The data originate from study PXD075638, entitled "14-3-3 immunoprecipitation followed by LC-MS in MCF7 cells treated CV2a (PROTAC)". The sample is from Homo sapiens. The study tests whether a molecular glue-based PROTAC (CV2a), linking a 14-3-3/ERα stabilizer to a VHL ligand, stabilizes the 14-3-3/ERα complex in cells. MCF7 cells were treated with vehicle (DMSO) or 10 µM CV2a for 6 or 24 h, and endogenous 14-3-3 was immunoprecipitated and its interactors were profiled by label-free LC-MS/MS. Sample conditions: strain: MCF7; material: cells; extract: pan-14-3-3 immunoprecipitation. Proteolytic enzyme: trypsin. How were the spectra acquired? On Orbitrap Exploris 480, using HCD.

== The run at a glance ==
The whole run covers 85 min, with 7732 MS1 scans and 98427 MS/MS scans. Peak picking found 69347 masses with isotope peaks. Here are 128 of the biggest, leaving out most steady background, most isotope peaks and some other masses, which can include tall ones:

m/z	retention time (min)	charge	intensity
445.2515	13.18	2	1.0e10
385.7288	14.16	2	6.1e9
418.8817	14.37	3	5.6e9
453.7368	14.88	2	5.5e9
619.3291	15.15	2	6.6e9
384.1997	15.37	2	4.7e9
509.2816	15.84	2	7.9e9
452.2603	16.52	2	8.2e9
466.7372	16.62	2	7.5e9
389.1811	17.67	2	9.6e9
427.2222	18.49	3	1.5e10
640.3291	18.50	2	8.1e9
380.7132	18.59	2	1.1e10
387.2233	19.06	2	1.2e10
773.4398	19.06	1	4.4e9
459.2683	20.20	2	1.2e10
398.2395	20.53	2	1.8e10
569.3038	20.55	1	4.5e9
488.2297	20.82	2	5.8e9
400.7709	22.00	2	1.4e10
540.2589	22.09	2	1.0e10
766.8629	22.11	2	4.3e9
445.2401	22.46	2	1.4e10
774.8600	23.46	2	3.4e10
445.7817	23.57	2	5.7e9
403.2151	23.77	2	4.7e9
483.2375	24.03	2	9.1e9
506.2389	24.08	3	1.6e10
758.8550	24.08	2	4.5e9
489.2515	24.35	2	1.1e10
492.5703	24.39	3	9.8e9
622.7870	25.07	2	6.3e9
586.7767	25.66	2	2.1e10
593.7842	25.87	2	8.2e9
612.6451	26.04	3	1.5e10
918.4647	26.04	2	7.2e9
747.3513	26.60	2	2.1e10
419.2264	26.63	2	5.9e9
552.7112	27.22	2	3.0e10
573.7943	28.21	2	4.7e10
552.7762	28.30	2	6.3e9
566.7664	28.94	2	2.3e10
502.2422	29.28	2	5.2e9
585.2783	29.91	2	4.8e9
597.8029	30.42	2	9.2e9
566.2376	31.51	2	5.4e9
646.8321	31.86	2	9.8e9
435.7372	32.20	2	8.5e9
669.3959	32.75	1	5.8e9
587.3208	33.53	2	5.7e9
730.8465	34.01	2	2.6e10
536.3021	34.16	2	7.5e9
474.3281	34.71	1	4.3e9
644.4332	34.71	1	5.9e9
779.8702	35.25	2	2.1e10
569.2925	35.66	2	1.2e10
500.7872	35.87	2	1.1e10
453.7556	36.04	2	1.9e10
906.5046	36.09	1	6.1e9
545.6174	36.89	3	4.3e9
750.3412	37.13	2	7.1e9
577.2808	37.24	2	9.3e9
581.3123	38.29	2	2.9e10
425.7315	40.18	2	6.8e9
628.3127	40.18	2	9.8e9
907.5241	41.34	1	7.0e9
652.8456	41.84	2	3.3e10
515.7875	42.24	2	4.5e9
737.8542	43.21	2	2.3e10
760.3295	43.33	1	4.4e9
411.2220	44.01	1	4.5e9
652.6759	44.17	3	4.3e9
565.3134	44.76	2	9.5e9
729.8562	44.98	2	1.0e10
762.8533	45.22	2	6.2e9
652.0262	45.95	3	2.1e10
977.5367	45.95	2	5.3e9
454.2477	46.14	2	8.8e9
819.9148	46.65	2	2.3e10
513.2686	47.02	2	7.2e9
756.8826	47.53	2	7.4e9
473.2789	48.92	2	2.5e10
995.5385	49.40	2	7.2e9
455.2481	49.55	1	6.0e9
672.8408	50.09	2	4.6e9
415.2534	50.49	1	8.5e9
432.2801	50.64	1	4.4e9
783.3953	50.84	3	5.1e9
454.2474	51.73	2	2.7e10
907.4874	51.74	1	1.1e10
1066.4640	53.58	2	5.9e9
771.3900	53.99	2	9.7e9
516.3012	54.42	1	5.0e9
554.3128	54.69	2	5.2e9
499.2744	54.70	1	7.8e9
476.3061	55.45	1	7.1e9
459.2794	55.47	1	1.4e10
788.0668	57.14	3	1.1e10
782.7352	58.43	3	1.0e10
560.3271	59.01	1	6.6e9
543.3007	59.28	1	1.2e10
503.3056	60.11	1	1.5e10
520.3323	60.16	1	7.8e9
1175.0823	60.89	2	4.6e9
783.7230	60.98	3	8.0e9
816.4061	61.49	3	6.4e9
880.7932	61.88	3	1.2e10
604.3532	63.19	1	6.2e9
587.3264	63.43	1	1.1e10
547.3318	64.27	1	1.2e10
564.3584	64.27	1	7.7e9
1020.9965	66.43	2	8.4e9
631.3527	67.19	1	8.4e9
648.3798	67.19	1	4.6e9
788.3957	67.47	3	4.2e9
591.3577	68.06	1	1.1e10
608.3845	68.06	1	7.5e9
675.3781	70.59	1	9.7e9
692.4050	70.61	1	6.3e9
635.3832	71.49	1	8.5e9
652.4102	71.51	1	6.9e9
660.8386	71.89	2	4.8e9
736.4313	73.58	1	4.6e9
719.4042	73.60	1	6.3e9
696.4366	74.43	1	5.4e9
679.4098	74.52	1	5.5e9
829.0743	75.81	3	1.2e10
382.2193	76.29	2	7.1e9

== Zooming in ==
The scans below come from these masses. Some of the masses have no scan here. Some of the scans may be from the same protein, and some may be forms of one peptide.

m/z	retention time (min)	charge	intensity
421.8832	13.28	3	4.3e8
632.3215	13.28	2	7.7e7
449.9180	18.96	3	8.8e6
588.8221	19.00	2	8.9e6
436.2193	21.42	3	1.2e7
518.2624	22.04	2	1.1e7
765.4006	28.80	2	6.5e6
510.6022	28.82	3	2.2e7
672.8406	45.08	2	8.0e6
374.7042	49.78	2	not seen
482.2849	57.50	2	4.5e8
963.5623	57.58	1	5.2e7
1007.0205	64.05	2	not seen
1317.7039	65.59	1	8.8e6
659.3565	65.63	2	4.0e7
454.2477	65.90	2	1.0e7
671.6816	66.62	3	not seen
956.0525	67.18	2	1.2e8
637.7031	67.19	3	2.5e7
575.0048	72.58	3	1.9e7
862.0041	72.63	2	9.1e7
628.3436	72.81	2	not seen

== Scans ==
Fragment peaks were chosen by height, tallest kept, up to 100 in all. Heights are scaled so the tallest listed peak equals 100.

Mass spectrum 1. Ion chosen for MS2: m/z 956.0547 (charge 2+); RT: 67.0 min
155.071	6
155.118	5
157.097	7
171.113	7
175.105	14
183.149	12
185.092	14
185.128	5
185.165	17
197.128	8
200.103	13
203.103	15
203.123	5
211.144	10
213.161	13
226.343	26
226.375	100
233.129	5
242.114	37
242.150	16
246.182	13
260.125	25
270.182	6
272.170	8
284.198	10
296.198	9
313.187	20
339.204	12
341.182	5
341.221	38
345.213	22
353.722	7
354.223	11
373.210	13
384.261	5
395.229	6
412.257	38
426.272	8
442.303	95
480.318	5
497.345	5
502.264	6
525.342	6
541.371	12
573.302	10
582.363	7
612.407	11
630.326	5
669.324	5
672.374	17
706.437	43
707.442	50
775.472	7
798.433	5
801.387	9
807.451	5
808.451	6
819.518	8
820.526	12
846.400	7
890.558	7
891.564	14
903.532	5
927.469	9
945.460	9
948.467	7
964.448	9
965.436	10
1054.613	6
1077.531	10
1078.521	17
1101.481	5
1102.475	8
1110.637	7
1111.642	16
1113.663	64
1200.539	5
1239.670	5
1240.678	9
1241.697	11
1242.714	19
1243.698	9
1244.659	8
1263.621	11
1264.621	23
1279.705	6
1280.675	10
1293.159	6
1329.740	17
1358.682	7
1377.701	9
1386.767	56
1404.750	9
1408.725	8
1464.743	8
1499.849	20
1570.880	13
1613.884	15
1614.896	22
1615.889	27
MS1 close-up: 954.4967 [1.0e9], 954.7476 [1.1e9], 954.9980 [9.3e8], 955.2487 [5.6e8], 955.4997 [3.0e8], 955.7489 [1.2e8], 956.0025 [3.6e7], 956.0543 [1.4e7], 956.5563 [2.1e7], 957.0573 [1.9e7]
First choice: VLQALGSEPIQYAVPVVK (confidence 99%)
Fragment annotation: {"185.17": "a2", "213.16": "b2", "242.15": "ALG internal", "246.18": "y2", "296.20": "VPV internal", "313.19": "LQA internal", "339.20": "PIQ internal", "341.22": "b3", "384.26": "a4", "395.23": "b4-NH3", "412.26": "b4", "426.27": "LQAL internal", "442.30": "y4", "497.35": "a5", "502.26": "PIQY internal", "525.34": "b5", "541.37": "y5", "573.30": "PIQYA internal", "582.36": "b6", "612.41": "y6", "672.37": "PIQYAV internal", "775.47": "y7", "798.43": "b8", "903.53": "y8", "1113.66": "y10", "1242.71": "y11", "1329.74": "y12", "1386.77": "y13", "1499.85": "y14", "1570.88": "y15"}

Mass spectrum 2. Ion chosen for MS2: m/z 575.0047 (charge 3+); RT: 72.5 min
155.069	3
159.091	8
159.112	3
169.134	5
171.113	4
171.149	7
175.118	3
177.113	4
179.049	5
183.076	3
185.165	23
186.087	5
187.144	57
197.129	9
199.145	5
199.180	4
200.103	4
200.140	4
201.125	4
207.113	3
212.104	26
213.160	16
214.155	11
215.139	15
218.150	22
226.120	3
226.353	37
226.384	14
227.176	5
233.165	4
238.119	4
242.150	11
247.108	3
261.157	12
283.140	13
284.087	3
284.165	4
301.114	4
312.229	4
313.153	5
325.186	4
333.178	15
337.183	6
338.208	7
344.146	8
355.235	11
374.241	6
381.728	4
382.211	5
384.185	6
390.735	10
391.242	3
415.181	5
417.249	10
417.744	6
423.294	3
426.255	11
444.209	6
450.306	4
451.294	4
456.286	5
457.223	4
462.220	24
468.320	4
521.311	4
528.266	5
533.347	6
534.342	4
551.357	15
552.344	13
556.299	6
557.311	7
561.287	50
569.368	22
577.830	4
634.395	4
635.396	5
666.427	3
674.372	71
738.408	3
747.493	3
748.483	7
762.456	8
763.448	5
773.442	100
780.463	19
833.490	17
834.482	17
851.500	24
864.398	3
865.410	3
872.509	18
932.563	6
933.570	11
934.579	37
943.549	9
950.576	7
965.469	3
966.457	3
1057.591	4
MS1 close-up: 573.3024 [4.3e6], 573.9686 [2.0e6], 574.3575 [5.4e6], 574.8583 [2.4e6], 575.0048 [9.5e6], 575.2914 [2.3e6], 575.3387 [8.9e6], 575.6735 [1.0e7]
First choice: QLLLTPNAVVIVEDAK (confidence 99%)
Fragment annotation: {"171.11": "AV internal", "171.15": "VV-CO internal", "185.17": "VI-CO internal", "186.09": "NA internal", "187.14": "LT-CO internal", "197.13": "LT-H2O internal", "199.15": "VV internal", "199.18": "LL-CO internal", "200.14": "y2-H2O", "201.13": "y2-NH3", "212.10": "PN internal", "213.16": "VI internal", "214.16": "a2", "215.14": "LT internal", "218.15": "y2", "227.18": "LL internal", "242.15": "b2", "283.14": "PNA internal", "312.23": "VVI internal", "313.15": "TPN internal", "333.18": "y3", "338.21": "b3-NH3", "344.15": "VED internal", "355.24": "b3", "382.21": "PNAV internal", "415.18": "VEDA internal", "444.21": "y4-H2O", "450.31": "b4-H2O", "451.29": "b4-NH3", "462.22": "y4", "468.32": "b4", "551.36": "b5-H2O", "552.34": "b5-NH3", "561.29": "y5", "569.37": "b5", "577.83": "y11^2", "666.43": "b6", "674.37": "y6", "762.46": "b7-H2O", "773.44": "y7", "780.46": "b7", "833.49": "b8-H2O", "834.48": "b8-NH3", "851.50": "b8", "872.51": "y8", "932.56": "b9-H2O", "943.55": "y9", "950.58": "b9", "1057.59": "y10"}

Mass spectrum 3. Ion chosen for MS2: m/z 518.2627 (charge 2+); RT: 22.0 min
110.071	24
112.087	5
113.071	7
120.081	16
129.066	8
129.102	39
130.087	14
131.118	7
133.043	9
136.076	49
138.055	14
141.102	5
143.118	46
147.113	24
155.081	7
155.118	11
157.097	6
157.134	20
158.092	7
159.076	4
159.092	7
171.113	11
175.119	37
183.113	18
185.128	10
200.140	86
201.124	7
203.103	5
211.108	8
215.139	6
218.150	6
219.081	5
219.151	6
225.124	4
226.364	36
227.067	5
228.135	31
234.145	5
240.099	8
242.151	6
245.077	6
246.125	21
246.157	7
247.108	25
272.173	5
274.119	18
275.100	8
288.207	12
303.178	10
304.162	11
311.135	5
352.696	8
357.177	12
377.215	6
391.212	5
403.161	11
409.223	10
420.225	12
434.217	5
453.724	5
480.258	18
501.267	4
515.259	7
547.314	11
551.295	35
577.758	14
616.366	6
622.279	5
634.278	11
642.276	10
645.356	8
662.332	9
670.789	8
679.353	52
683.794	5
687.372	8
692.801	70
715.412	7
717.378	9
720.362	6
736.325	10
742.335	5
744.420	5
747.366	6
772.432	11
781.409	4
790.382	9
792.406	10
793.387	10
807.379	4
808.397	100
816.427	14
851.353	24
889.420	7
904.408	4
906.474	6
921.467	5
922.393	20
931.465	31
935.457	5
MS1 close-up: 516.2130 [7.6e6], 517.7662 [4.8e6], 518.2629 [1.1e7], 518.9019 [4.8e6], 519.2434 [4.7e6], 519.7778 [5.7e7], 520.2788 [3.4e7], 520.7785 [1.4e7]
First choice: NLEQAAYAR (confidence 99%)
Fragment annotation: {"112.09": "imm(R-NH3)", "136.08": "imm(Y)", "158.09": "y1-NH3", "175.12": "y1", "200.14": "a2", "211.11": "b2-NH3", "228.14": "b2", "246.16": "y2", "357.18": "b3", "391.21": "y3-H2O", "409.22": "y3", "480.26": "y4", "551.30": "y5", "662.33": "y6-NH3", "679.35": "y6", "790.38": "b7", "808.40": "y7"}

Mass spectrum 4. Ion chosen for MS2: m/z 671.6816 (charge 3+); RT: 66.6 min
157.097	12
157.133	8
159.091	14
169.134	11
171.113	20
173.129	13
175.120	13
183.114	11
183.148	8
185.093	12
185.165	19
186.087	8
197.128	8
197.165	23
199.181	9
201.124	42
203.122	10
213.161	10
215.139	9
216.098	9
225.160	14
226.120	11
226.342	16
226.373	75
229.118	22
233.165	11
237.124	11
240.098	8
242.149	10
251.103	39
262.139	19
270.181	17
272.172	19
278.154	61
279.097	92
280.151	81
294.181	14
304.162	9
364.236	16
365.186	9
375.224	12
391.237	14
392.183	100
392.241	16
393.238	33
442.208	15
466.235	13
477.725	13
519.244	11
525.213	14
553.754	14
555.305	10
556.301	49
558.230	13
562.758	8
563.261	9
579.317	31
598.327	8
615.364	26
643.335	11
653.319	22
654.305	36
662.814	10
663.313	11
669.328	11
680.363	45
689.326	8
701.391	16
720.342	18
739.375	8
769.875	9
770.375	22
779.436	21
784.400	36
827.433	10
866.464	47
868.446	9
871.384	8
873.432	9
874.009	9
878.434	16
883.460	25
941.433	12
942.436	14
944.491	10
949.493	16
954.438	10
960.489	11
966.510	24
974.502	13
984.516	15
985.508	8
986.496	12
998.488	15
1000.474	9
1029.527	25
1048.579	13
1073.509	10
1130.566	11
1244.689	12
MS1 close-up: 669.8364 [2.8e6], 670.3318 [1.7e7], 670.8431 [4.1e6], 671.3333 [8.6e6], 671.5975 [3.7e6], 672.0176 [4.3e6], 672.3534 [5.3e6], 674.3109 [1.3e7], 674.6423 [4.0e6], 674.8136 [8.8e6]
First choice: LLHYAGEVTYSVTGFLDK (confidence 99%)
Fragment annotation: {"199.18": "a2", "262.14": "y2", "364.24": "b3", "375.22": "y3", "579.32": "y5", "598.33": "b5", "680.36": "y6", "779.44": "y7", "784.40": "b7", "866.46": "y8", "883.46": "b8", "966.51": "b9-H2O", "984.52": "b9", "1029.53": "y9", "1130.57": "y10"}

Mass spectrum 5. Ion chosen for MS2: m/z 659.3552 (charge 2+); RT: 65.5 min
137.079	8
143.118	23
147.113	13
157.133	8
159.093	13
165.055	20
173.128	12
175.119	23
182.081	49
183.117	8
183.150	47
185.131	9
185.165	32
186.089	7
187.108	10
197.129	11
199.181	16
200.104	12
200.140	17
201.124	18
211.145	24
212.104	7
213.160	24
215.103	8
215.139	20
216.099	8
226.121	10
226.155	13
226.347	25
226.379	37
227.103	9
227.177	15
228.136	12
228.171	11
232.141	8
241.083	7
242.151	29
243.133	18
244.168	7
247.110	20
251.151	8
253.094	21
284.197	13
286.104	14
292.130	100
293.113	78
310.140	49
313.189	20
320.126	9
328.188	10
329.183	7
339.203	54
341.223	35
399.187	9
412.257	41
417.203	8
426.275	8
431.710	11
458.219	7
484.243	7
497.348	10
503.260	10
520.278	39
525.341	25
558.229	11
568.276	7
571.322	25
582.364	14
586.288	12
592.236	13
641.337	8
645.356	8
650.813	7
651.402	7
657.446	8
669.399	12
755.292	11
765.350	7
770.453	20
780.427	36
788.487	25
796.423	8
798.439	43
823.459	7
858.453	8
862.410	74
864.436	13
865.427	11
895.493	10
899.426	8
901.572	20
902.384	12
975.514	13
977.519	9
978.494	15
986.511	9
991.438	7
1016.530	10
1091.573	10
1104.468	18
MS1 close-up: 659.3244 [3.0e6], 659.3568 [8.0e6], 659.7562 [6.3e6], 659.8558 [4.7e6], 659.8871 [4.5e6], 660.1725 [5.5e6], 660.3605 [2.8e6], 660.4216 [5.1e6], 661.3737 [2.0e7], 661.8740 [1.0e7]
Relative to scan 1, this peptide measures about 593.40 Da lighter. The peaks in common include scan 1's b2, b3, b4, b5, b6 and b8. Moved by the same mass: scan 1's y8 to 310.14 (y2 here).
First choice: VLQALGSEPIQY (confidence 99%)
Fragment annotation: {"182.08": "y1", "185.17": "a2", "213.16": "b2", "242.15": "ALG internal", "292.13": "y2-H2O", "293.11": "y2-NH3", "310.14": "y2", "313.19": "LQA internal", "329.18": "ALGS internal", "339.20": "PIQ internal", "341.22": "b3", "412.26": "b4", "426.28": "LQAL internal", "497.35": "a5", "520.28": "y4", "525.34": "b5", "582.36": "b6", "669.40": "b7", "780.43": "b8-H2O", "798.44": "b8", "895.49": "b9"}

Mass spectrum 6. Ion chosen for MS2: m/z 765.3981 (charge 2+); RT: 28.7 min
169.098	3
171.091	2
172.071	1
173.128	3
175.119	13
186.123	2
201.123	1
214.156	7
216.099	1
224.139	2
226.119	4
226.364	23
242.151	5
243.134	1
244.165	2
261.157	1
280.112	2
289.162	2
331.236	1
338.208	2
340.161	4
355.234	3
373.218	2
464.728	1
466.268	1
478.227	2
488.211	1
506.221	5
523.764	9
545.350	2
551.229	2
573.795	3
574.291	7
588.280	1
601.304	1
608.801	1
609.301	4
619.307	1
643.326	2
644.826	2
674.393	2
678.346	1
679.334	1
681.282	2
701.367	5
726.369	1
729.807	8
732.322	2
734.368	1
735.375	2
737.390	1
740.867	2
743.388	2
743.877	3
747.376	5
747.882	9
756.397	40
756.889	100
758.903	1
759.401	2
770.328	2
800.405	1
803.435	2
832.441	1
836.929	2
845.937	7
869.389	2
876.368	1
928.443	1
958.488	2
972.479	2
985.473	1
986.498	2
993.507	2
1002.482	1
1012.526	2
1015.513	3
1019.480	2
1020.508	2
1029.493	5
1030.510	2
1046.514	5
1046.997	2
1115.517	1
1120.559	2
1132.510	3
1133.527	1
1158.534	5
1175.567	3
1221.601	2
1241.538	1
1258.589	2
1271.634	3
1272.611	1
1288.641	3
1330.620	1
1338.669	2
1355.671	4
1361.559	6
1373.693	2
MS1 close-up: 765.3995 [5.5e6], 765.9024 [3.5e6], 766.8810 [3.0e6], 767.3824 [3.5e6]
First choice: QLLEGGEEETLRR (confidence 99%)
Fragment annotation: {"175.12": "y1", "214.16": "a2", "224.14": "b2-H2O", "242.15": "b2", "243.13": "LE internal", "338.21": "b3-NH3", "355.23": "b3", "466.27": "b4-H2O", "523.76": "y9^2", "545.35": "y4", "588.28": "y10^2", "644.83": "y11^2", "674.39": "y5", "678.35": "b12^2", "701.37": "y12^2", "756.40": "p-H2O^2", "756.89": "p-NH3^2", "803.44": "y6", "972.48": "y8-NH3", "1029.49": "y9-NH3", "1046.51": "y9", "1158.53": "y10-NH3", "1175.57": "y10", "1271.63": "y11-NH3", "1288.64": "y11", "1338.67": "b12-NH3", "1355.67": "b12"}

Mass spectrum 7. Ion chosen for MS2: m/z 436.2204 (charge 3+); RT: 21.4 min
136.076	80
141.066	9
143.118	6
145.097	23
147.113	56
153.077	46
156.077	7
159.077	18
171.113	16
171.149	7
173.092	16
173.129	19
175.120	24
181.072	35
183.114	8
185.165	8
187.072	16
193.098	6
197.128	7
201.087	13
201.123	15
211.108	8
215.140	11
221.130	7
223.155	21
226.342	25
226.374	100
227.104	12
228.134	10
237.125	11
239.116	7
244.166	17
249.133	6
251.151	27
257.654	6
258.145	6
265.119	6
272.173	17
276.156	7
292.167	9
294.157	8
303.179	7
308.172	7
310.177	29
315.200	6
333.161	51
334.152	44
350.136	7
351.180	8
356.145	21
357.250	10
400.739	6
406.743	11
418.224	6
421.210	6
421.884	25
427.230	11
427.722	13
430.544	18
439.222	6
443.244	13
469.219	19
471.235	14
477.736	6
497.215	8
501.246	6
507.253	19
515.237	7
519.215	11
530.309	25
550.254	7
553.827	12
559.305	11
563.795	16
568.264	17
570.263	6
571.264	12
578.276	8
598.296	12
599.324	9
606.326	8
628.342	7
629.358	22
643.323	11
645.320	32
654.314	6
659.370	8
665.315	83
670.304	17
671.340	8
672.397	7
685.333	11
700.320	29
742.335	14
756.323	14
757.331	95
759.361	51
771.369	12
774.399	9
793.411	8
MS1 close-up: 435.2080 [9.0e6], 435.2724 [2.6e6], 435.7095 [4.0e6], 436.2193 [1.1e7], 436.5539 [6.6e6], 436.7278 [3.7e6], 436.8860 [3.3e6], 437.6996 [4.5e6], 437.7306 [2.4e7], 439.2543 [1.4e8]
First choice: (+43.01)-HLGYKPEEYK (confidence 90%)
Fragment annotation: {"136.08": "imm(Y)", "147.11": "y1", "153.08": "a1", "181.07": "b1", "211.11": "y3-H2O^2", "292.17": "y2-H2O", "294.16": "b2", "310.18": "y2", "333.16": "y5^2", "351.18": "b3", "356.15": "PEE internal", "421.21": "y3-H2O", "430.54": "p-NH3^3", "439.22": "y3", "507.25": "y8^2", "550.25": "y4-H2O", "563.80": "y9^2", "568.26": "y4", "665.32": "y5", "793.41": "y6"}

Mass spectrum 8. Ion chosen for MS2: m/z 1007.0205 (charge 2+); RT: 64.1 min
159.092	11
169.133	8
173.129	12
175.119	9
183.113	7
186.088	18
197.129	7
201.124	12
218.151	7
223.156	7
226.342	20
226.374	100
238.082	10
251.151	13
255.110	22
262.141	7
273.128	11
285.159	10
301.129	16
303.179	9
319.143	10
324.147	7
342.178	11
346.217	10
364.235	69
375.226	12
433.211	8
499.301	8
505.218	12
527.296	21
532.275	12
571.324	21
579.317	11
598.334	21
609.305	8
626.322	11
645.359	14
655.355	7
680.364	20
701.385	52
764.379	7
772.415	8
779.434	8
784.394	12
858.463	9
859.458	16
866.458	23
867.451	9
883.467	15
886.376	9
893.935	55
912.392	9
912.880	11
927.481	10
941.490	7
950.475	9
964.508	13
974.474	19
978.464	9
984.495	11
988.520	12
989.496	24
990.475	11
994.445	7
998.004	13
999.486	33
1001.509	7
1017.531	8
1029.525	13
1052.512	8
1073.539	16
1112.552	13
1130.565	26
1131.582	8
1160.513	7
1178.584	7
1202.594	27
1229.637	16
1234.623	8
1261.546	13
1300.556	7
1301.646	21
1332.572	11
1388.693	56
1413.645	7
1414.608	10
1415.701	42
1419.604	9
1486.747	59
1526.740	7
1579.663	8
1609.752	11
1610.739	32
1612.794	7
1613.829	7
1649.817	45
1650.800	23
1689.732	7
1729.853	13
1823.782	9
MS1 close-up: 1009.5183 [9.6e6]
The same neutral mass as scan 4, in a different charge state, but 3 min earlier. Recurring here: scan 4's y2, y3, y5, y6, y7, y8, y9 and y10.
First choice: LLHYAGEVTYSVTGFLDK (confidence 99%)
Fragment annotation: {"262.14": "y2", "346.22": "b3-H2O", "364.24": "b3", "375.23": "y3", "433.21": "GFLD internal", "499.30": "a4", "527.30": "b4", "579.32": "y5", "598.33": "b5", "655.36": "b6", "680.36": "y6", "779.43": "y7", "784.39": "b7", "866.46": "y8", "867.45": "b16-H2O^2", "883.47": "b8", "893.94": "y16^2", "941.49": "y17-H2O^2", "950.48": "y17^2", "998.00": "p-H2O^2", "1029.53": "y9", "1112.55": "y10-H2O", "1130.57": "y10", "1229.64": "y11", "1234.62": "b11", "1415.70": "y13", "1486.75": "y14", "1649.82": "y15"}
Apparently also in the isolation window: GQVGGQVSVEVDSAPGTDLAK/2 at m/z 1007.51, with b2 186.09, y2 218.15, b4 342.18, b7 626.32, y7 701.39, y8 772.42, y10 974.47, y11 1073.54, y12 1202.59, y14 1388.69, y18 1729.85

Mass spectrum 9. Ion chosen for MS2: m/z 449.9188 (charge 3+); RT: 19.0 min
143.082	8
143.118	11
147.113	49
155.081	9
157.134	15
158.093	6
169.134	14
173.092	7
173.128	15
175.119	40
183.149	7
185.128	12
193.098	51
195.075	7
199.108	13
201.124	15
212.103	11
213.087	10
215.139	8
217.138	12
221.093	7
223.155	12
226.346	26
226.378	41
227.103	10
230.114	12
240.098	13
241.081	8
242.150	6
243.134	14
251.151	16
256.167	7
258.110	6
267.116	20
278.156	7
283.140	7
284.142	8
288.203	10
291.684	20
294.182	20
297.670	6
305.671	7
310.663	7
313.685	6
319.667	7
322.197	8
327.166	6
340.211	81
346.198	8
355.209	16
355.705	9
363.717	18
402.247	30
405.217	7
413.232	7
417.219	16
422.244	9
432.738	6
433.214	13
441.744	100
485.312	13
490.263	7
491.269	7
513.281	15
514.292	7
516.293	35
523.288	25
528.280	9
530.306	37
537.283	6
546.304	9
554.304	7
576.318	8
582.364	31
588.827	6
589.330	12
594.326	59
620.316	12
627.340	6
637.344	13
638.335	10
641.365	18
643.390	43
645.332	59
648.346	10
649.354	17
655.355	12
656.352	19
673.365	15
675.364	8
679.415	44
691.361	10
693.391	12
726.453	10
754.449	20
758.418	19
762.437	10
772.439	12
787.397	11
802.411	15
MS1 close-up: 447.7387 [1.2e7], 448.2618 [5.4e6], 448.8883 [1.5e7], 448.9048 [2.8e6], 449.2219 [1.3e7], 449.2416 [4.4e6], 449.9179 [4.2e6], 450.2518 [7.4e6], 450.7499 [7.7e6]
First choice: (+43.01)-KRPETVATQFK (confidence 85%)
Fragment annotation: {"147.11": "y1", "294.18": "y2", "297.67": "y5^2", "319.67": "b5-NH3^2", "405.22": "y3-NH3", "413.23": "b7^2", "422.24": "y3", "523.29": "y4", "537.28": "b4-NH3", "554.30": "b4", "576.32": "y5-H2O", "588.83": "y10^2", "594.33": "y5", "637.34": "b5-H2O", "638.34": "b5-NH3", "655.36": "b5", "693.39": "y6"}

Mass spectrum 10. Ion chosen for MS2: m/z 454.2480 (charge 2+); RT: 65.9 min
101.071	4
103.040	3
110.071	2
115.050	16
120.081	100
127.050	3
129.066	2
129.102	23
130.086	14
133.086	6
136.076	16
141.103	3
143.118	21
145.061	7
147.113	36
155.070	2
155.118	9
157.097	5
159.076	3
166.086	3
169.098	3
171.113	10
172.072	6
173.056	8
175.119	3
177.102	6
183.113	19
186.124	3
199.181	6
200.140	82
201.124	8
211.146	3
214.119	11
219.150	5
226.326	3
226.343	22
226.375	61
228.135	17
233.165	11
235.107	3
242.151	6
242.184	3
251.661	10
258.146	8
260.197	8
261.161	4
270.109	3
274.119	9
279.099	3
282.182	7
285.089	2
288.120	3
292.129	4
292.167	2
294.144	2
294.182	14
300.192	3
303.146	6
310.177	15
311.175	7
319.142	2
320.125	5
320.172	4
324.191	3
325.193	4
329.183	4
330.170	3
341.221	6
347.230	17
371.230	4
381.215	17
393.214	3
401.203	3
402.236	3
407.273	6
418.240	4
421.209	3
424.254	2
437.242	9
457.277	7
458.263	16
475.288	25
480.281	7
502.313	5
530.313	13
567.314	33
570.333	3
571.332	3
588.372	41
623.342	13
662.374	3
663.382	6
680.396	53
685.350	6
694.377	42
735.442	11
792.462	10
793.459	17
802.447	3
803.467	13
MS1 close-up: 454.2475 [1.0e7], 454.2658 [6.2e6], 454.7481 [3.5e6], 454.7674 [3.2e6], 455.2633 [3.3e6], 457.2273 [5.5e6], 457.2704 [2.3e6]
First choice: (+43.01)-AVASEIFK (confidence 85%)
Fragment annotation: {"115.05": "b1", "120.08": "imm(F)", "129.10": "y1-H2O", "130.09": "y1-NH3", "147.11": "y1", "186.12": "a2", "214.12": "b2", "258.15": "VAS internal", "270.11": "ASE-H2O internal", "288.12": "ASE internal", "294.18": "y2", "401.20": "ASEI internal", "623.34": "y5", "694.38": "y6"}

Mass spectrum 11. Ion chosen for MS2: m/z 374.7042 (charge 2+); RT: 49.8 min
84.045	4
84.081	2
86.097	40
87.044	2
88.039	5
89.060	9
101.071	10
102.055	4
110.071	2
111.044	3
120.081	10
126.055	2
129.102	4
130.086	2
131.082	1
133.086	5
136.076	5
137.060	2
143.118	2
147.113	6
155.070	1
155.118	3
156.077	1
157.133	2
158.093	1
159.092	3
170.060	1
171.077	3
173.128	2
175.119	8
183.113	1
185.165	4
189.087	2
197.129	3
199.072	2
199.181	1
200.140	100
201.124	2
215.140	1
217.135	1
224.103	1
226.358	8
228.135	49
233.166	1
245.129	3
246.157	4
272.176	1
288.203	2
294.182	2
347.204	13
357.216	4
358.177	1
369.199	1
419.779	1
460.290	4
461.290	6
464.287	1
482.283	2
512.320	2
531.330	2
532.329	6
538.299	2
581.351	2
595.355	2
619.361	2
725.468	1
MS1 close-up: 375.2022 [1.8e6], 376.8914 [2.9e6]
First choice: ESALTAR isolated at M+1 (confidence 90%)
Fragment annotation: {"84.05": "imm(E-H2O)", "86.10": "imm(L/I)", "102.06": "a1", "158.09": "y1-NH3", "175.12": "y1", "189.09": "a2", "199.07": "b2-H2O", "246.16": "y2", "347.20": "y3", "357.22": "ALTA internal", "460.29": "y4", "531.33": "y5", "532.33": "y5 isotope"}

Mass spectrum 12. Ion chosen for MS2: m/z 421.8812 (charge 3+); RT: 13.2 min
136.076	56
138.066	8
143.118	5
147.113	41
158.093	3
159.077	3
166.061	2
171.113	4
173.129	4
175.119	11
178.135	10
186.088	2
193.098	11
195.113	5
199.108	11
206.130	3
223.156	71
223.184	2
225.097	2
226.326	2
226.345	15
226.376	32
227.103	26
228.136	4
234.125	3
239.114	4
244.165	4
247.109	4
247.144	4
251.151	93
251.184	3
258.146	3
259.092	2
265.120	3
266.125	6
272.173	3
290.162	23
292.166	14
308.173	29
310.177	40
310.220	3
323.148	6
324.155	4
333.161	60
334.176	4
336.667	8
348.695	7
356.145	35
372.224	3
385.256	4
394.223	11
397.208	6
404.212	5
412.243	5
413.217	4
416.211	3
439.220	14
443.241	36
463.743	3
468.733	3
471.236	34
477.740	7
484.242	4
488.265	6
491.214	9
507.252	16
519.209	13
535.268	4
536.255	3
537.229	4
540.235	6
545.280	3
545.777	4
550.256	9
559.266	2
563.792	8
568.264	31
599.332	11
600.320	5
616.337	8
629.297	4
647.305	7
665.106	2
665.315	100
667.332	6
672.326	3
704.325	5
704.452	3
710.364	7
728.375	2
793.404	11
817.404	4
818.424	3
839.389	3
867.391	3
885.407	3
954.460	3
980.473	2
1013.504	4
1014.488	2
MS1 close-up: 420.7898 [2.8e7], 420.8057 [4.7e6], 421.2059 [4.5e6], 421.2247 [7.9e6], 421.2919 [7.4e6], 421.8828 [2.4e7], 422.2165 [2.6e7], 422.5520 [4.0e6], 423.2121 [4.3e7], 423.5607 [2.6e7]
Against scan 7, the neutral mass is about 43.02 Da lighter. Recurring here: that scan's y2, y3, y4, y5, y5^2, y6, y8^2 and y9^2.
First choice: HLGYKPEEYK (confidence 90%)
Fragment annotation: {"136.08": "imm(Y)", "143.12": "LG-CO internal", "147.11": "y1", "171.11": "LG internal", "199.11": "PE-CO internal", "223.16": "a2", "227.10": "PE internal", "251.15": "b2", "259.09": "EE internal", "290.16": "b3-H2O", "292.17": "y2-H2O", "308.17": "b3", "310.18": "y2", "324.16": "y5-H2O^2", "333.16": "y5^2", "334.18": "LGY internal", "348.70": "b6^2", "356.15": "PEE internal", "397.21": "y6^2", "404.21": "b7-H2O^2", "413.22": "b7^2", "416.21": "p-NH3^3", "439.22": "y3", "443.24": "a4", "468.73": "b8-H2O^2", "471.24": "b4", "477.74": "b8^2", "484.24": "KPEE internal", "507.25": "y8^2", "519.21": "PEEY internal", "550.26": "y4-H2O", "559.27": "b9^2", "563.79": "y9^2", "568.26": "y4", "599.33": "b5", "647.31": "y5-H2O", "665.32": "y5", "793.40": "y6", "954.46": "b8", "1013.50": "y8"}

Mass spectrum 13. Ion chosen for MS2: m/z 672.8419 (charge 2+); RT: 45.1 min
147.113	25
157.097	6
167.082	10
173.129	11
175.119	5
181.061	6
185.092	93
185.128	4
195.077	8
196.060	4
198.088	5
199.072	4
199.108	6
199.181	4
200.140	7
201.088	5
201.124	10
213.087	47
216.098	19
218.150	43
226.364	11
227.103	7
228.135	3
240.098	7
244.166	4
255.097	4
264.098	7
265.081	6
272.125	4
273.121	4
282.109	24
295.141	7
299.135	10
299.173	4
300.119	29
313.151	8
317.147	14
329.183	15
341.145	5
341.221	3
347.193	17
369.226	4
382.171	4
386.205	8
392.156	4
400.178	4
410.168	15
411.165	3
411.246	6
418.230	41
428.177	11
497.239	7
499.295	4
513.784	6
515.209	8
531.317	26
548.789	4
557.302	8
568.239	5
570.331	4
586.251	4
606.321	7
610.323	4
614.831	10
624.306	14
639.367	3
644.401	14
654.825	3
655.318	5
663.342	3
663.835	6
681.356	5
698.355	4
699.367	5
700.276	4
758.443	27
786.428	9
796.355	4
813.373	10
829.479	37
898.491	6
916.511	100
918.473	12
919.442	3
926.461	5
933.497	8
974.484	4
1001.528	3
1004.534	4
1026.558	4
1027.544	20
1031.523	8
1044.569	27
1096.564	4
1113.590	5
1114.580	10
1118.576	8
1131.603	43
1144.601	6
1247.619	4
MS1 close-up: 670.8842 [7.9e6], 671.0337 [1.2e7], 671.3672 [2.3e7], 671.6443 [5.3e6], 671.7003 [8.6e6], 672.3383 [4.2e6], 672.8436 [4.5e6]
First choice: PENAFFLDHVR (confidence 85%)
Fragment annotation: {"175.12": "y1", "199.11": "a2", "227.10": "b2", "313.15": "a3", "341.15": "b3", "411.25": "y3", "663.84": "p-H2O^2", "786.43": "y6", "933.50": "y7", "1004.53": "y8", "1118.58": "y9", "1247.62": "y10"}

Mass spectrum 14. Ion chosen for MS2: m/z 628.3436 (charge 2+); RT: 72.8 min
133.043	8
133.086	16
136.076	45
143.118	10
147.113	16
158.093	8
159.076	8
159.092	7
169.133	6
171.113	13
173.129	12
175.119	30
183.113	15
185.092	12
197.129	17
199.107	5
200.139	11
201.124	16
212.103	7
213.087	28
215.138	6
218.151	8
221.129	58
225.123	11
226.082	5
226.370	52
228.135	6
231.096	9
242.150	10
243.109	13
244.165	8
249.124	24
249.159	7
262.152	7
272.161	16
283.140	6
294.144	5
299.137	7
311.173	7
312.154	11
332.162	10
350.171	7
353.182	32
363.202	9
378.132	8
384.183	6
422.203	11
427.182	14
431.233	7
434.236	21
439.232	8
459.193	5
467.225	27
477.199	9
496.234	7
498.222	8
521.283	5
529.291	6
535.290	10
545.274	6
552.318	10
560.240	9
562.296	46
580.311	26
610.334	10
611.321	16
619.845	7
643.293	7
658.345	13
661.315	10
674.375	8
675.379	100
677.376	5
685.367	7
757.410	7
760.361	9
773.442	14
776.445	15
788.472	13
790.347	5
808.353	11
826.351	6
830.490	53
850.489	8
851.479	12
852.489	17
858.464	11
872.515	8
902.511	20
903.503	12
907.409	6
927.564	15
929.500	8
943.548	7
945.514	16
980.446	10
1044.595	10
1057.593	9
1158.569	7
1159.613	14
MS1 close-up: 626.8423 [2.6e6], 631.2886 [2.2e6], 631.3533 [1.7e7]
Compared with scan 2, the neutral mass is about 467.32 Da lighter. Recurring here: that scan's y2, y6, y7, y8, y9 and y10. Shifted by that mass: scan 2's b6 to 199.11 (b2 here), b8 to 384.18 (b4 here).
First choice: TPNAVVIVEDAK (confidence 70%)
Fragment annotation: {"147.11": "y1", "171.11": "a2", "199.11": "b2", "200.14": "y2-H2O", "201.12": "y2-NH3", "218.15": "y2", "384.18": "b4", "529.29": "y10^2", "619.85": "p-NH3^2", "674.38": "y6", "773.44": "y7", "872.52": "y8", "943.55": "y9", "1057.59": "y10"}

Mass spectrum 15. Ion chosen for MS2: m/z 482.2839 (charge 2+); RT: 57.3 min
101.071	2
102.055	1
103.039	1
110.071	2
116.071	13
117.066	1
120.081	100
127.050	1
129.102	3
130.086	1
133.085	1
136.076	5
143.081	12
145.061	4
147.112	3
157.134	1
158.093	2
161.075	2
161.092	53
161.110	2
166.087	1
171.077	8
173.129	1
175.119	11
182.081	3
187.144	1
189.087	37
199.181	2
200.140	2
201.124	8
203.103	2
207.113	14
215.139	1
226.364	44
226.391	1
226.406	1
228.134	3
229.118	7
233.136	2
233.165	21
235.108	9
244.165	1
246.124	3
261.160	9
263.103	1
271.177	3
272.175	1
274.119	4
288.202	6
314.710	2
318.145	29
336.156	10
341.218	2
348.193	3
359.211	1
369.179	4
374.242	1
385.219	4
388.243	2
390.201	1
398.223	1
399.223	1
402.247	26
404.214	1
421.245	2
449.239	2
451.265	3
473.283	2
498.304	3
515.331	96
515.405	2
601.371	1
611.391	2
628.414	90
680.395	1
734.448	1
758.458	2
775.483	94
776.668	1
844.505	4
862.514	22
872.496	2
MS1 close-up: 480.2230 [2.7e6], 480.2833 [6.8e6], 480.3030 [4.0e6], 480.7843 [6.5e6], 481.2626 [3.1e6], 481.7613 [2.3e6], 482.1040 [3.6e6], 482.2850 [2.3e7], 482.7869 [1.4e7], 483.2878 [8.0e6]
First choice: TSFLLNLR (confidence 99%)
Fragment annotation: {"120.08": "imm(F)", "158.09": "y1-NH3", "161.09": "a2", "171.08": "b2-H2O", "175.12": "y1", "189.09": "b2", "200.14": "LN-CO internal", "207.11": "SF-CO internal", "228.13": "LN internal", "233.17": "FL-CO internal", "235.11": "SF internal", "261.16": "FL internal", "271.18": "y2-NH3", "288.20": "y2", "314.71": "y5^2", "318.15": "b3-H2O", "336.16": "b3", "341.22": "LLN internal", "348.19": "SFL internal", "374.24": "FLL internal", "385.22": "y3-NH3", "388.24": "y6^2", "402.25": "y3", "421.25": "a4", "449.24": "b4", "473.28": "p-H2O^2", "498.30": "y4-NH3", "515.33": "y4", "611.39": "y5-NH3", "628.41": "y5", "758.46": "y6-NH3", "775.48": "y6", "844.51": "y7-H2O", "862.51": "y7"}

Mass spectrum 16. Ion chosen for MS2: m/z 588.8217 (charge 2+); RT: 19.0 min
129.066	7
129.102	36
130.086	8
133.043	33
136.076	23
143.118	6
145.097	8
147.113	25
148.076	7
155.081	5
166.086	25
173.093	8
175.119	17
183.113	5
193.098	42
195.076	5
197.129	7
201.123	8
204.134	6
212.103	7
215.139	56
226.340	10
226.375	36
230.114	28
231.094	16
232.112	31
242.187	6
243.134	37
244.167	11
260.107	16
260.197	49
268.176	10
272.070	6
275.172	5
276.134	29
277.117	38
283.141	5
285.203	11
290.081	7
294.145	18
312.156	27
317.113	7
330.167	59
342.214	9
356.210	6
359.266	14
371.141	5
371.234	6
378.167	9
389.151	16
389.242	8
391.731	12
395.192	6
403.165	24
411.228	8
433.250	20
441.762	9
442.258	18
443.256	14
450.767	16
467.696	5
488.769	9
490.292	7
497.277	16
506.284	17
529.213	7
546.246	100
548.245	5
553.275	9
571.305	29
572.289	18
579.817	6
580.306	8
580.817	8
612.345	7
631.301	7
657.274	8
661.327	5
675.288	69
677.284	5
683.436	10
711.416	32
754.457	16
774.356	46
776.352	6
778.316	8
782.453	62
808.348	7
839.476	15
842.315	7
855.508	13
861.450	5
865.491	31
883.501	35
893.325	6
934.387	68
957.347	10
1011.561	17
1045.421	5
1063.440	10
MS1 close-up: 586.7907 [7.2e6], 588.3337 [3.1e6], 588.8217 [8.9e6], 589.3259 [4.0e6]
First choice: KRPETVATQF (confidence 99%)
Fragment annotation: {"148.08": "y1-H2O", "166.09": "y1", "268.18": "b2-NH3", "276.13": "y2-H2O", "277.12": "y2-NH3", "285.20": "b2", "294.15": "y2", "312.16": "ETV-H2O internal", "330.17": "ETV internal", "356.21": "b6^2", "378.17": "y3-NH3", "391.73": "b7^2", "395.19": "y3", "433.25": "b8-H2O^2", "442.26": "b8^2", "497.28": "b9-H2O^2", "506.28": "b9^2", "579.82": "p-H2O^2", "580.31": "p-NH3^2", "612.35": "b5", "711.42": "b6", "754.46": "a7", "782.45": "b7", "855.51": "a8", "865.49": "b8-H2O", "883.50": "b8", "1011.56": "b9"}

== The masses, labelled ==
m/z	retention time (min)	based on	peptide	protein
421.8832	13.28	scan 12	HLGYKPEEYK	MYO1C
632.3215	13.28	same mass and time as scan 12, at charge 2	HLGYKPEEYK	MYO1C
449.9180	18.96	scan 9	(+43.01)-KRPETVATQFK	MYO1C
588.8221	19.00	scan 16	KRPETVATQF	MYO1C
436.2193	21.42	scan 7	(+43.01)-HLGYKPEEYK	MYO1C
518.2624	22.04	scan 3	NLEQAAYAR	MYO1C
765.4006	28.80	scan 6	QLLEGGEEETLRR	MYO1C
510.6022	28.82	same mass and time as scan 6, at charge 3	QLLEGGEEETLRR	MYO1C
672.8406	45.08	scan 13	PENAFFLDHVR	MYO1C
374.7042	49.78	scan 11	ESALTAR isolated at M+1	MYO1C
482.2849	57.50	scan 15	TSFLLNLR	MYO1C
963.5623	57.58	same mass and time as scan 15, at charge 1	TSFLLNLR	MYO1C
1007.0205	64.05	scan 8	LLHYAGEVTYSVTGFLDK	MYO1C
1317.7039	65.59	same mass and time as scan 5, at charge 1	VLQALGSEPIQY	MYO1C
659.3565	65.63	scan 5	VLQALGSEPIQY	MYO1C
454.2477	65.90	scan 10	(+43.01)-AVASEIFK	MYO1C
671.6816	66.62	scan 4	LLHYAGEVTYSVTGFLDK	MYO1C
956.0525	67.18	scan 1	VLQALGSEPIQYAVPVVK	MYO1C
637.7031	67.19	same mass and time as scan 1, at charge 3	VLQALGSEPIQYAVPVVK	MYO1C
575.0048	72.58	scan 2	QLLLTPNAVVIVEDAK	MYO1C
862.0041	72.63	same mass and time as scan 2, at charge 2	QLLLTPNAVVIVEDAK	MYO1C
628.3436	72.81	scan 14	TPNAVVIVEDAK (uncertain)	MYO1C, if the peptide is right

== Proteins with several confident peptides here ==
- Scans 1, 2, 3, 4, 5, 6, 7, 8, 9, 10, 11, 12, 13, 15 and 16: 13 peptides of Unconventional myosin-Ic (MYO1C, O00159). These scans cover residues 37-43, 242-254, 370-378, 544-561, 595-605, 700-709, 803-821, 875-882, 910-927 and 939-954 of its 1063 residues. Scan 14 may belong here too.